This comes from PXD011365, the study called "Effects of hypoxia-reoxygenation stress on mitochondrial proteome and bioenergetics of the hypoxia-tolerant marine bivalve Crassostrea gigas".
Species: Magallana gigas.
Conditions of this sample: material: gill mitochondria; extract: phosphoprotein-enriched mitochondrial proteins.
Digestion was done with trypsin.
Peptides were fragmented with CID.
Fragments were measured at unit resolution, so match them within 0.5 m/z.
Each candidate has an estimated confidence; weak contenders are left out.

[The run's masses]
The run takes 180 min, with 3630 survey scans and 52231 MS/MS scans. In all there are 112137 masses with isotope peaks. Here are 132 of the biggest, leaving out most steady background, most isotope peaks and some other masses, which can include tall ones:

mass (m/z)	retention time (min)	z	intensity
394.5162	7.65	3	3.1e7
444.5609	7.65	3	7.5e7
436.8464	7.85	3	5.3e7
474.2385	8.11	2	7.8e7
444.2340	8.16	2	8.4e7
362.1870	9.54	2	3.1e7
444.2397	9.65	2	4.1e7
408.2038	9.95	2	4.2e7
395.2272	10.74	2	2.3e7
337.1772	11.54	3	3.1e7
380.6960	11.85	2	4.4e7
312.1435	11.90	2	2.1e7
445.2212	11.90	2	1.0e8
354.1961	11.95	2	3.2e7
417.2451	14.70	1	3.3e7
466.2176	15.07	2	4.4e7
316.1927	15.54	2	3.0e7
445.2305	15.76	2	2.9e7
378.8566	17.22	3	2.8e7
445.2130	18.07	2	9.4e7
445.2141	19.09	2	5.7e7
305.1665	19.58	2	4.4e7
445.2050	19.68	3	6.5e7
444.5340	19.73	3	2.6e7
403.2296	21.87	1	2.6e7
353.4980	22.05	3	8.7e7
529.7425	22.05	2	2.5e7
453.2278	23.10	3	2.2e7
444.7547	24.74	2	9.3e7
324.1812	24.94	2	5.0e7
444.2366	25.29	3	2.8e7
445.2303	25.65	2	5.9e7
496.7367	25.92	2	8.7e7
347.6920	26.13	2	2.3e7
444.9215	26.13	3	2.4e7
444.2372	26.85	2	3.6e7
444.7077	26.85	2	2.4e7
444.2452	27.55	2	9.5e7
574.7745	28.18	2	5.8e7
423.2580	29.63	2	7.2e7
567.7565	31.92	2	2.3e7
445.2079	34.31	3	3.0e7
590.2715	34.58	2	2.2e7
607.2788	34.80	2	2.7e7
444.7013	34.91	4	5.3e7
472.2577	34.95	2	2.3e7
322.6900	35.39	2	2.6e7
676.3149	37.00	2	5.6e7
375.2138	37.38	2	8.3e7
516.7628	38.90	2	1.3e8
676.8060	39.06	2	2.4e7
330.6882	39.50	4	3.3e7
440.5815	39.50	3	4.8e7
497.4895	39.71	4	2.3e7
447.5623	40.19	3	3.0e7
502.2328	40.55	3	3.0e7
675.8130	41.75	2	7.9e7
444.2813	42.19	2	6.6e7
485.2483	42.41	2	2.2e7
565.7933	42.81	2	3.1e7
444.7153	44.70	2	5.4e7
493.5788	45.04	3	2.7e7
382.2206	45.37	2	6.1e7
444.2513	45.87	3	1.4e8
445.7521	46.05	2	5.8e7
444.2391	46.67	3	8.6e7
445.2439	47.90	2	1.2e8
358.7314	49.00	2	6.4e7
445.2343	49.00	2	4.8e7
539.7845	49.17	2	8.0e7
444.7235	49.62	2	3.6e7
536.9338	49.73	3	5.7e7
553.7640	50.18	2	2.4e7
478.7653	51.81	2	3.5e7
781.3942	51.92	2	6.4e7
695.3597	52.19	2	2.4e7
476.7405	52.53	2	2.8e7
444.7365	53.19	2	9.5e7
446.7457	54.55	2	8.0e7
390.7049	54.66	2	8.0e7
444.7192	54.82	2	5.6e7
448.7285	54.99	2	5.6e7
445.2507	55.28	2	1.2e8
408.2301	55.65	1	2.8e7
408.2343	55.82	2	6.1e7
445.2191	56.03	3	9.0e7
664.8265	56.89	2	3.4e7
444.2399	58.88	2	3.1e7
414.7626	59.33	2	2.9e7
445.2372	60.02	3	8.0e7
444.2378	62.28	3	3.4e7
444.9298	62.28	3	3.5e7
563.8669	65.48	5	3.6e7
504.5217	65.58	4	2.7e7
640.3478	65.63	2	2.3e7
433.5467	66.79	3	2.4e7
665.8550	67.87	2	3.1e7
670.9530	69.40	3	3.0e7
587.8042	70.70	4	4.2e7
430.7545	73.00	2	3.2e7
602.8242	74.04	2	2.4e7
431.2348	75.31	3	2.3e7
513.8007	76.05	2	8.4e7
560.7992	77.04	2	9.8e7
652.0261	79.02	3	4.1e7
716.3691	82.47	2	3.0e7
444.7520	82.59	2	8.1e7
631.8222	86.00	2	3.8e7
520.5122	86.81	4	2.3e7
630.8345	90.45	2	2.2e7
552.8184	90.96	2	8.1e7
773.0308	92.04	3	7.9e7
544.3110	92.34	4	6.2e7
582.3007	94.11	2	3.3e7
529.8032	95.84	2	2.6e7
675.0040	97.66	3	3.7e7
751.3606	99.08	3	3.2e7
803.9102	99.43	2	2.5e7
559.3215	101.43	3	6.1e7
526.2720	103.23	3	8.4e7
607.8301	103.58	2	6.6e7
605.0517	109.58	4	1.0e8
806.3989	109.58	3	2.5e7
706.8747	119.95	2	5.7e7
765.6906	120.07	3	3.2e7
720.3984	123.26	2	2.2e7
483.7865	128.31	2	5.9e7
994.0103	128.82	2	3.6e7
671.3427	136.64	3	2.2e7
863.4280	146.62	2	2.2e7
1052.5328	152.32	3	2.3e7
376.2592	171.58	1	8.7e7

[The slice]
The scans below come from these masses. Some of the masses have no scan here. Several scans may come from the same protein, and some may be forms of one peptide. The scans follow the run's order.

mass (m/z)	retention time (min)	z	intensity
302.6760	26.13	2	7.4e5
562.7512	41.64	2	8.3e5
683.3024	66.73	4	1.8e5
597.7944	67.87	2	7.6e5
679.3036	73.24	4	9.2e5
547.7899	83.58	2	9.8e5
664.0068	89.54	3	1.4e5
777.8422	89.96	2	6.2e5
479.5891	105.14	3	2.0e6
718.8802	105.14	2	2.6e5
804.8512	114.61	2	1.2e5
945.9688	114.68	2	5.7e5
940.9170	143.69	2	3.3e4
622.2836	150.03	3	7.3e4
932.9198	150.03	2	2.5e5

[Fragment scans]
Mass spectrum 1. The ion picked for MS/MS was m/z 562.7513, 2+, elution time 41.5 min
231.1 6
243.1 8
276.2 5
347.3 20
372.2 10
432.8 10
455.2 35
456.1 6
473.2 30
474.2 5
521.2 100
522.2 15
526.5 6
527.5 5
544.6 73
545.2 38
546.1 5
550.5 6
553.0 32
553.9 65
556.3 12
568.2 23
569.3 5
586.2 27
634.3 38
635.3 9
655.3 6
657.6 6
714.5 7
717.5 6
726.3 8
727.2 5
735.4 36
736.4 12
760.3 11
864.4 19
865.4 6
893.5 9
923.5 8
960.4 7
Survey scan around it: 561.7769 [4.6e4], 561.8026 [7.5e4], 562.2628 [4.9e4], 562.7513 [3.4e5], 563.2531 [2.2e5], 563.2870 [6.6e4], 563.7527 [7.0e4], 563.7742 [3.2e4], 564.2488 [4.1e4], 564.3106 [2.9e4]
Match: EMETLC(pam)AEK
How sure: very likely, 90%
Protein: dihydropyrimidinase (A0A8W8MU82, Magallana gigas)
Assignments:
231.1 6 <?>
243.1 8 <b2-H2O>
276.2 5 <y2>
347.3 20 <y3>
372.2 10 <b3-H2O>
432.8 10 <y7^2>
455.2 35 <?>
456.1 6 <?>
473.2 30 <b4-H2O>
474.2 5 <?>
521.2 100 <y4>
522.2 15 <y4 M+1>
526.5 6 <?>
527.5 5 <?>
544.6 73 <?>
545.2 38 <?>
546.1 5 <?>
550.5 6 <?>
553.0 32 <?>
553.9 65 <p-H2O^2>
556.3 12 <?>
568.2 23 <?>
569.3 5 <?>
586.2 27 <b5-H2O>
634.3 38 <y5>
635.3 9 <y5 M+1>
655.3 6 <?>
657.6 6 <?>
714.5 7 <?>
717.5 6 <y6-H2O>
726.3 8 <?>
727.2 5 <?>
735.4 36 <y6>
736.4 12 <y6 M+1>
760.3 11 <b6-H2O>
864.4 19 <y7>
865.4 6 <y7 M+1>
893.5 9 <?>
923.5 8 <?>
960.4 7 <b8-H2O>

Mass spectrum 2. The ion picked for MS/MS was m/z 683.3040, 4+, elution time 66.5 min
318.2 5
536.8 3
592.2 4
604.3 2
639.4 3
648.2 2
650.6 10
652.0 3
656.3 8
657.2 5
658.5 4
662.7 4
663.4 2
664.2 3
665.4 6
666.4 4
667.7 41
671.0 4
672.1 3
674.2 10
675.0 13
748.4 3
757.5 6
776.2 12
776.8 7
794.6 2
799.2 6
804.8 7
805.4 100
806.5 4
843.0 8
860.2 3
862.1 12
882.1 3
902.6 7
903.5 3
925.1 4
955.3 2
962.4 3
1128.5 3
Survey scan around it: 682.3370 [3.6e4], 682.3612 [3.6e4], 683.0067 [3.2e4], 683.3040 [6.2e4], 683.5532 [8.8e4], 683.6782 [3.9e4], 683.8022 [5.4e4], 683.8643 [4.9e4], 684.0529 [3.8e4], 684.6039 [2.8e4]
Match: M(ox)GISGPEGHEMC(cam)RPEE(me)VEAEATQR
How sure: toss-up, 50%
Runners-up: M(ox)GISGPEGHEMC(cam)R(me)PEEVEAEATQR, long shot, 15%; M(ox)GISGPEGHEMC(cam)RPE(me)EVEAEATQR, long shot, 15%; something else, long shot, 20%
Too few site-determining ions to place the modification firmly.
Protein: dihydropyrimidinase (A0A8W8MU82, Magallana gigas), if the peptide is right
Assignments for the first candidate:
318.2 5 <b3>
536.8 3 <?>
592.2 4 <?>
604.3 2 <y5>
639.4 3 <?>
648.2 2 <?>
650.6 10 <?>
652.0 3 <b12^2>
656.3 8 <?>
657.2 5 <?>
658.5 4 <y6-NH3>
662.7 4 <?>
663.4 2 <?>
664.2 3 <?>
665.4 6 <?>
666.4 4 <?>
667.7 41 <?>
671.0 4 <?>
672.1 3 <?>
674.2 10 <?>
675.0 13 <?>
748.4 3 <?>
757.5 6 <?>
776.2 12 <y20^3>
776.8 7 <?>
794.6 2 <?>
799.2 6 <?>
804.8 7 <?>
805.4 100 <y21^3>
806.5 4 <?>
843.0 8 <?>
860.2 3 <?>
862.1 12 <y23^3>
882.1 3 <?>
902.6 7 <?>
903.5 3 <?>
925.1 4 <y15^2>
955.3 2 <?>
962.4 3 <?>
1128.5 3 <b20^2>

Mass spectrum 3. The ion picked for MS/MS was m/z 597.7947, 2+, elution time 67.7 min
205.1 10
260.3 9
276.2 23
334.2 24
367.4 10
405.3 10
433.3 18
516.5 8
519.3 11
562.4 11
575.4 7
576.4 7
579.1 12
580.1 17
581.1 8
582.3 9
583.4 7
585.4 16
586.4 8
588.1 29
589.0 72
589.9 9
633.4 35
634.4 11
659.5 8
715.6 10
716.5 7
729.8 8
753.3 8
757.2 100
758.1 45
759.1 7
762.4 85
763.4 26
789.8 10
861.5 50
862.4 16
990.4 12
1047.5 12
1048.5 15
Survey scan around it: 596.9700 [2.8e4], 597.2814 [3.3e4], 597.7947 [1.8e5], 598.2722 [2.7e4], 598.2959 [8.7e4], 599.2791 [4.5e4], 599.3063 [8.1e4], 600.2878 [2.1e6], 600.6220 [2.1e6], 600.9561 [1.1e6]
Match: FGEVENC(cam)VLK
How sure: near certain, 99%
Protein: Heterogeneous nuclear ribonucleoprotein A/B (CGI_10020922, K1PNI6, Magallana gigas)
Assignments:
205.1 10 <b2>
260.3 9 <y2>
276.2 23 <?>
334.2 24 <b3>
367.4 10 <?>
405.3 10 <a4>
433.3 18 <b4>
516.5 8 <?>
519.3 11 <y4>
562.4 11 <b5>
575.4 7 <?>
576.4 7 <?>
579.1 12 <?>
580.1 17 <?>
581.1 8 <?>
582.3 9 <?>
583.4 7 <?>
585.4 16 <?>
586.4 8 <?>
588.1 29 <?>
589.0 72 <p-H2O^2>
589.9 9 <?>
633.4 35 <y5>
634.4 11 <y5 M+1>
659.5 8 <?>
715.6 10 <?>
716.5 7 <?>
729.8 8 <?>
753.3 8 <?>
757.2 100 <?>
758.1 45 <?>
759.1 7 <?>
762.4 85 <y6>
763.4 26 <y6 M+1>
789.8 10 <?>
861.5 50 <y7>
862.4 16 <y7 M+1>
990.4 12 <y8>
1047.5 12 <y9>
1048.5 15 <b9>

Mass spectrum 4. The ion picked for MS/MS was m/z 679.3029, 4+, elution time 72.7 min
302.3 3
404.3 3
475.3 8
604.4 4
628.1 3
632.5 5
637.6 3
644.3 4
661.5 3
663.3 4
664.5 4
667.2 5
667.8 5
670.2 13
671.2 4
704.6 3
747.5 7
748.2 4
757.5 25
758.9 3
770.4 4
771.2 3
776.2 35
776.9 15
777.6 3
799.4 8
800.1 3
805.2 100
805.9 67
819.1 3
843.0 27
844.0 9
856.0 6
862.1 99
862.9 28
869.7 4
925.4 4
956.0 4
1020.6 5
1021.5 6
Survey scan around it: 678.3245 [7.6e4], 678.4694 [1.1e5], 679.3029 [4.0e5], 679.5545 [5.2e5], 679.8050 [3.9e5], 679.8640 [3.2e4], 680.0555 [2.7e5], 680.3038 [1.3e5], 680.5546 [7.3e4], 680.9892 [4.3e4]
Match: MGISGPEGHEMC(cam)RPEE(me)VEAEATQR
How sure: long shot, 20%
Runners-up: MGISGPEGHEMC(cam)RPE(me)EVEAEATQR, long shot, 20%; MGISGPEGHEMC(cam)R(me)PEEVEAEATQR, long shot, 15%; MGISGPEGHE(me)MC(cam)RPEEVEAEATQR, long shot, 15%; something else, long shot, 30%
Too few site-determining ions to place the modification firmly.
Protein: dihydropyrimidinase (A0A8W8MU82, Magallana gigas), if the peptide is right
Assignments for the first candidate:
302.3 3 <b3>
404.3 3 <y3>
475.3 8 <y4>
604.4 4 <y5>
628.1 3 <?>
632.5 5 <?>
637.6 3 <?>
644.3 4 <?>
661.5 3 <?>
663.3 4 <?>
664.5 4 <?>
667.2 5 <?>
667.8 5 <?>
670.2 13 <?>
671.2 4 <?>
704.6 3 <?>
747.5 7 <?>
748.2 4 <?>
757.5 25 <y19^3>
758.9 3 <?>
770.4 4 <?>
771.2 3 <?>
776.2 35 <y20^3>
776.9 15 <?>
777.6 3 <?>
799.4 8 <?>
800.1 3 <?>
805.2 100 <y21^3>
805.9 67 <?>
819.1 3 <?>
843.0 27 <y22^3>
844.0 9 <?>
856.0 6 <?>
862.1 99 <y23^3>
862.9 28 <?>
869.7 4 <?>
925.4 4 <?>
956.0 4 <b17^2>
1020.6 5 <b18^2>
1021.5 6 <?>

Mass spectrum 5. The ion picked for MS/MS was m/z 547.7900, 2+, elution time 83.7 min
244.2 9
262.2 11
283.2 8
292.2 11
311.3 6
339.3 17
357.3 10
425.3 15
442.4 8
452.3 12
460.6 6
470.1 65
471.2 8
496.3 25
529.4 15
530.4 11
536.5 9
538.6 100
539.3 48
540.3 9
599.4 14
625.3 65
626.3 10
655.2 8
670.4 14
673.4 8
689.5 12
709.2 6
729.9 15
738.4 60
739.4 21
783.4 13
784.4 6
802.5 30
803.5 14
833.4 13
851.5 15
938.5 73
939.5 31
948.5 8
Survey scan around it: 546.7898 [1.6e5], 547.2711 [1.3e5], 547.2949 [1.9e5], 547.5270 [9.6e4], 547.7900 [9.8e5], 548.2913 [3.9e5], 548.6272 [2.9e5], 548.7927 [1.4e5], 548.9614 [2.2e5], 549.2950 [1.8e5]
Match: GVSLLEAYDK
How sure: near certain, 99%
Protein: dihydropyrimidinase (A0A8W8MU82, Magallana gigas)
Assignments:
244.2 9 <b3>
262.2 11 <y2>
283.2 8 <?>
292.2 11 <?>
311.3 6 <?>
339.3 17 <b4-H2O>
357.3 10 <b4>
425.3 15 <y3>
442.4 8 <a5>
452.3 12 <b5-H2O>
460.6 6 <?>
470.1 65 <y8^2>
471.2 8 <?>
496.3 25 <y4>
529.4 15 <?>
530.4 11 <?>
536.5 9 <?>
538.6 100 <p-H2O^2>
539.3 48 <?>
540.3 9 <?>
599.4 14 <b6>
625.3 65 <y5>
626.3 10 <y5 M+1>
655.2 8 <?>
670.4 14 <b7>
673.4 8 <?>
689.5 12 <?>
709.2 6 <?>
729.9 15 <?>
738.4 60 <y6>
739.4 21 <y6 M+1>
783.4 13 <?>
784.4 6 <?>
802.5 30 <?>
803.5 14 <?>
833.4 13 <b8>
851.5 15 <y7>
938.5 73 <y8>
939.5 31 <y8 M+1>
948.5 8 <b9>

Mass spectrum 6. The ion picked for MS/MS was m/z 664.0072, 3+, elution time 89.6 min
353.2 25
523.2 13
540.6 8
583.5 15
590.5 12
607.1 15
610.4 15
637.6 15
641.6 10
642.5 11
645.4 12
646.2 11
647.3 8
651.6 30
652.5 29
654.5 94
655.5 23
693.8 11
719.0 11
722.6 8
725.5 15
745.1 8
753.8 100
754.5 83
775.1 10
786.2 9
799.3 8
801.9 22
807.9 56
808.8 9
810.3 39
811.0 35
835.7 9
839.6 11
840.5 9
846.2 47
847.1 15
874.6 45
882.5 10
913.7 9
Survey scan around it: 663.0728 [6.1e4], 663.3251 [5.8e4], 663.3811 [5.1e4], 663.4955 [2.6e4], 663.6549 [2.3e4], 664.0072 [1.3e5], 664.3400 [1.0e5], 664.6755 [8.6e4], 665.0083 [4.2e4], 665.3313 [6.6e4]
Match: ELGALGMVHAEN(deam)GHLIAEK
How sure: likely, 70%
Runners-up: something else, long shot, 30%
Protein: dihydropyrimidinase (A0A8W8MU82, Magallana gigas), if the peptide is right
Assignments:
353.2 25 <b4-H2O>
523.2 13 <?>
540.6 8 <y15^3>
583.5 15 <y17^3>
590.5 12 <?>
607.1 15 <?>
610.4 15 <y11^2>
637.6 15 <?>
641.6 10 <?>
642.5 11 <?>
645.4 12 <?>
646.2 11 <?>
647.3 8 <?>
651.6 30 <?>
652.5 29 <?>
654.5 94 <?>
655.5 23 <?>
693.8 11 <?>
719.0 11 <?>
722.6 8 <?>
725.5 15 <y13^2>
745.1 8 <?>
753.8 100 <y14^2>
754.5 83 <?>
775.1 10 <?>
786.2 9 <?>
799.3 8 <?>
801.9 22 <?>
807.9 56 <?>
808.8 9 <?>
810.3 39 <y15^2>
811.0 35 <?>
835.7 9 <?>
839.6 11 <?>
840.5 9 <?>
846.2 47 <y16^2>
847.1 15 <?>
874.6 45 <y17^2>
882.5 10 <y8>
913.7 9 <b18-H2O^2>

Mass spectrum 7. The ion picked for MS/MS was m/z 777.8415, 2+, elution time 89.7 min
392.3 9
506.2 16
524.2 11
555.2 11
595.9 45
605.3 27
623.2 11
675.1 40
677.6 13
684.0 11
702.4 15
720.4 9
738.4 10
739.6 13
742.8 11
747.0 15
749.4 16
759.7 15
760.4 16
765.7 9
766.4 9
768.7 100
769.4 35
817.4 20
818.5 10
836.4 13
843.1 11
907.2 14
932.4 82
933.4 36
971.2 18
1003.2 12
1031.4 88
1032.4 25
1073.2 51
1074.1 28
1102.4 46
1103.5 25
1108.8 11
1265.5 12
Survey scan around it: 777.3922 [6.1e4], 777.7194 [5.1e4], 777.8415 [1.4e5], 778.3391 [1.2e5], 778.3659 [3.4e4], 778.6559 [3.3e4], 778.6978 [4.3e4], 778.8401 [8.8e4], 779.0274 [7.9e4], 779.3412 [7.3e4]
Match: MGTYAVDDFYSGTK
How sure: near certain, 99%
Protein: dihydropyrimidinase (A0A8W8MU82, Magallana gigas)
Assignments:
392.3 9 <y4>
506.2 16 <b5-H2O>
524.2 11 <b5>
555.2 11 <y5>
595.9 45 <?>
605.3 27 <b6-H2O>
623.2 11 <b6>
675.1 40 <?>
677.6 13 <?>
684.0 11 <y12^2>
702.4 15 <y6>
720.4 9 <?>
738.4 10 <b7>
739.6 13 <?>
742.8 11 <?>
747.0 15 <?>
749.4 16 <?>
759.7 15 <?>
760.4 16 <?>
765.7 9 <?>
766.4 9 <?>
768.7 100 <p-H2O^2>
769.4 35 <?>
817.4 20 <y7>
818.5 10 <y7 M+1>
836.4 13 <?>
843.1 11 <?>
907.2 14 <?>
932.4 82 <y8>
933.4 36 <y8 M+1>
971.2 18 <?>
1003.2 12 <?>
1031.4 88 <y9>
1032.4 25 <y9 M+1>
1073.2 51 <?>
1074.1 28 <?>
1102.4 46 <y10>
1103.5 25 <y10 M+1>
1108.8 11 <?>
1265.5 12 <y11>

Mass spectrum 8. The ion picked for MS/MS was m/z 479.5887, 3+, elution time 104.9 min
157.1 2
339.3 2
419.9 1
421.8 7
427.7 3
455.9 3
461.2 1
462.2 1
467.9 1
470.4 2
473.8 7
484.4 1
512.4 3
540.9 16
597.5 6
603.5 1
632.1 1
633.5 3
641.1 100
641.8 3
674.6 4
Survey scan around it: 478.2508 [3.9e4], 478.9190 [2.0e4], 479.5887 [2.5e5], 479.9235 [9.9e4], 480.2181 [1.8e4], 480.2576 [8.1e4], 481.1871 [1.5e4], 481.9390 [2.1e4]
Match: GVSLLEAYDKWR
How sure: near certain, 99%
Protein: dihydropyrimidinase (A0A8W8MU82, Magallana gigas)
Assignments:
157.1 2 <?>
339.3 2 <?>
419.9 1 <?>
421.8 7 <?>
427.7 3 <y10^3>
455.9 3 <?>
461.2 1 <?>
462.2 1 <?>
467.9 1 <?>
470.4 2 <b5>
473.8 7 <p-H2O^3>
484.4 1 <?>
512.4 3 <?>
540.9 16 <y8^2>
597.5 6 <y9^2>
603.5 1 <?>
632.1 1 <?>
633.5 3 <?>
641.1 100 <y10^2>
641.8 3 <?>
674.6 4 <?>

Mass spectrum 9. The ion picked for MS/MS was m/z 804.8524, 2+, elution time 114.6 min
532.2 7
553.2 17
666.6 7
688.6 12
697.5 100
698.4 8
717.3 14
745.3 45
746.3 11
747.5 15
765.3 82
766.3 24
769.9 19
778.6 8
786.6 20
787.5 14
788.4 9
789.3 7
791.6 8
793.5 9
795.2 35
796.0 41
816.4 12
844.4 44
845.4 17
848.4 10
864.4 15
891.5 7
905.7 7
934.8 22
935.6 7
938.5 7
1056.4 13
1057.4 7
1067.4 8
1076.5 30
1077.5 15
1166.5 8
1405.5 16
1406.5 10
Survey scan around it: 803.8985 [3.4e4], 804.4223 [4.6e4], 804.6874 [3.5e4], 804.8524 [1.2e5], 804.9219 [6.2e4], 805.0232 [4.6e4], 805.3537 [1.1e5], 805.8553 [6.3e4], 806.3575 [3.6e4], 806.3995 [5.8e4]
Match: (pyro)-QSFFDHVPDAYDGK
How sure: very likely, 90%
Protein: dihydropyrimidinase (A0A8W8MU82, Magallana gigas)
Assignments:
532.2 7 <?>
553.2 17 <y5>
666.6 7 <?>
688.6 12 <?>
697.5 100 <?>
698.4 8 <?>
717.3 14 <a6>
745.3 45 <b6>
746.3 11 <b6 M+1>
747.5 15 <?>
765.3 82 <y7>
766.3 24 <y7 M+1>
769.9 19 <?>
778.6 8 <?>
786.6 20 <?>
787.5 14 <?>
788.4 9 <?>
789.3 7 <?>
791.6 8 <?>
793.5 9 <?>
795.2 35 <?>
796.0 41 <p-H2O^2>
816.4 12 <a7>
844.4 44 <b7>
845.4 17 <b7 M+1>
848.4 10 <?>
864.4 15 <y8>
891.5 7 <?>
905.7 7 <?>
934.8 22 <?>
935.6 7 <?>
938.5 7 <?>
1056.4 13 <b9>
1057.4 7 <b9 M+1>
1067.4 8 <?>
1076.5 30 <?>
1077.5 15 <?>
1166.5 8 <?>
1405.5 16 <b12>
1406.5 10 <b12 M+1>

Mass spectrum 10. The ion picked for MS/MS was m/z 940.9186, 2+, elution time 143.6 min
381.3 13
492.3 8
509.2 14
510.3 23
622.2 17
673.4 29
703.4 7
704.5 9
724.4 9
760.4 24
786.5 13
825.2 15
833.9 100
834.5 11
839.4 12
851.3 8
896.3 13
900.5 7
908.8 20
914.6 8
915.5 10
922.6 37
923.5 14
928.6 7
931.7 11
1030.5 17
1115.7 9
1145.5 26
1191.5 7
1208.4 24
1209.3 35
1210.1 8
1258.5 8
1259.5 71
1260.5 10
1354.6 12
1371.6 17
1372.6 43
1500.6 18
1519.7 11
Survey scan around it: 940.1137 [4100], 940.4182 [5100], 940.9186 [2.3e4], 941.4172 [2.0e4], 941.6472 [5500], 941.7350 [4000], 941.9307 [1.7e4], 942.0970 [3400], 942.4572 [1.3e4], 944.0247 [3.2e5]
Match: DVFM(ox)LNDDELYESFK
How sure: near certain, 99%
Protein: dihydropyrimidinase (A0A8W8MU82, Magallana gigas)
Assignments:
381.3 13 <y3>
492.3 8 <y4-H2O>
509.2 14 <b4>
510.3 23 <y4>
622.2 17 <b5>
673.4 29 <y5>
703.4 7 <?>
704.5 9 <?>
724.4 9 <?>
760.4 24 <y12^2>
786.5 13 <y6>
825.2 15 <?>
833.9 100 <y13^2>
834.5 11 <?>
839.4 12 <?>
851.3 8 <b7>
896.3 13 <?>
900.5 7 <?>
908.8 20 <?>
914.6 8 <?>
915.5 10 <y7>
922.6 37 <?>
923.5 14 <?>
928.6 7 <?>
931.7 11 <p-H2O^2>
1030.5 17 <y8>
1115.7 9 <?>
1145.5 26 <y9>
1191.5 7 <b10-NH3>
1208.4 24 <b10>
1209.3 35 <?>
1210.1 8 <?>
1258.5 8 <?>
1259.5 71 <y10>
1260.5 10 <y10 M+1>
1354.6 12 <b11-NH3>
1371.6 17 <b11>
1372.6 43 <y11>
1500.6 18 <b12>
1519.7 11 <y12>

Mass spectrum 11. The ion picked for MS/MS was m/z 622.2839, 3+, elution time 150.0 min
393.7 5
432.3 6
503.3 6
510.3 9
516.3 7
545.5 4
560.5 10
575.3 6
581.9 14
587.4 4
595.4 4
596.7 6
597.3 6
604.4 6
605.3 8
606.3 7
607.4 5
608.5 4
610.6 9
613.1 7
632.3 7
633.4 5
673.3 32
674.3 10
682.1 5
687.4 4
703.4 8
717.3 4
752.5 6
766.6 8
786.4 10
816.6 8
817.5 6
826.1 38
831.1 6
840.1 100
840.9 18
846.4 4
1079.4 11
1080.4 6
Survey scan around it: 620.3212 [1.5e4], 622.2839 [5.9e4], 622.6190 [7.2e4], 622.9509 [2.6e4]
Relative to scan 10, this peptide measures about 15.99 Da lighter. Recurring here: that scan's y4, y5 and y6. Moved by the same mass, divided by the ion's charge: that scan's y12^2 to 752.5, y13^2 to 826.1.
Match: DVFMLNDDELYESFK
How sure: very likely, 90%
Protein: dihydropyrimidinase (A0A8W8MU82, Magallana gigas)
Assignments:
393.7 5 <y6^2>
432.3 6 <?>
503.3 6 <?>
510.3 9 <y4>
516.3 7 <?>
545.5 4 <?>
560.5 10 <?>
575.3 6 <?>
581.9 14 <?>
587.4 4 <?>
595.4 4 <?>
596.7 6 <?>
597.3 6 <?>
604.4 6 <?>
605.3 8 <?>
606.3 7 <?>
607.4 5 <?>
608.5 4 <?>
610.6 9 <?>
613.1 7 <?>
632.3 7 <?>
633.4 5 <?>
673.3 32 <y5>
674.3 10 <y5 M+1>
682.1 5 <?>
687.4 4 <?>
703.4 8 <b6-NH3>
717.3 4 <?>
752.5 6 <y12^2>
766.6 8 <?>
786.4 10 <y6>
816.6 8 <?>
817.5 6 <?>
826.1 38 <y13^2>
831.1 6 <?>
840.1 100 <?>
840.9 18 <?>
846.4 4 <?>
1079.4 11 <b9>
1080.4 6 <b9 M+1>

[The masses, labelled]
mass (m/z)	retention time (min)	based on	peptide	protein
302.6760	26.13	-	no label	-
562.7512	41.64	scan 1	EMETLC(pam)AEK	dihydropyrimidinase (A0A8W8MU82)
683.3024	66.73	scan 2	M(ox)GISGPEGHEMC(cam)RPEE(me)VEAEATQR (only a guess)	dihydropyrimidinase (A0A8W8MU82), if the peptide is right
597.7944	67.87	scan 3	FGEVENC(cam)VLK	Heterogeneous nuclear ribonucleoprotein A/B (K1PNI6)
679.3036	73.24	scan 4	MGISGPEGHEMC(cam)RPEE(me)VEAEATQR (only a guess)	dihydropyrimidinase (A0A8W8MU82), if the peptide is right
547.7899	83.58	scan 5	GVSLLEAYDK	dihydropyrimidinase (A0A8W8MU82)
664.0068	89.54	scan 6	ELGALGMVHAEN(deam)GHLIAEK (uncertain)	dihydropyrimidinase (A0A8W8MU82), if the peptide is right
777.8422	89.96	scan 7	MGTYAVDDFYSGTK	dihydropyrimidinase (A0A8W8MU82)
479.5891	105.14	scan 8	GVSLLEAYDKWR	dihydropyrimidinase (A0A8W8MU82)
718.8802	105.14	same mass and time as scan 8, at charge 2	GVSLLEAYDKWR	dihydropyrimidinase (A0A8W8MU82)
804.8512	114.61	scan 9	(pyro)-QSFFDHVPDAYDGK	dihydropyrimidinase (A0A8W8MU82)
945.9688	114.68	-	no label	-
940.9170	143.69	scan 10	DVFM(ox)LNDDELYESFK	dihydropyrimidinase (A0A8W8MU82)
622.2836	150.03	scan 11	DVFMLNDDELYESFK	dihydropyrimidinase (A0A8W8MU82)
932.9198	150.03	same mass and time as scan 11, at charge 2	DVFMLNDDELYESFK	dihydropyrimidinase (A0A8W8MU82)

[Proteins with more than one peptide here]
- Scans 1, 5, 7, 8, 9, 10 and 11: 6 peptides of dihydropyrimidinase (A0A8W8MU82, Magallana gigas). These scans cover residues 36-49, 197-210, 229-240, 267-275 and 288-302 of its 695 residues. Scans 2, 4 and 6 may belong here too.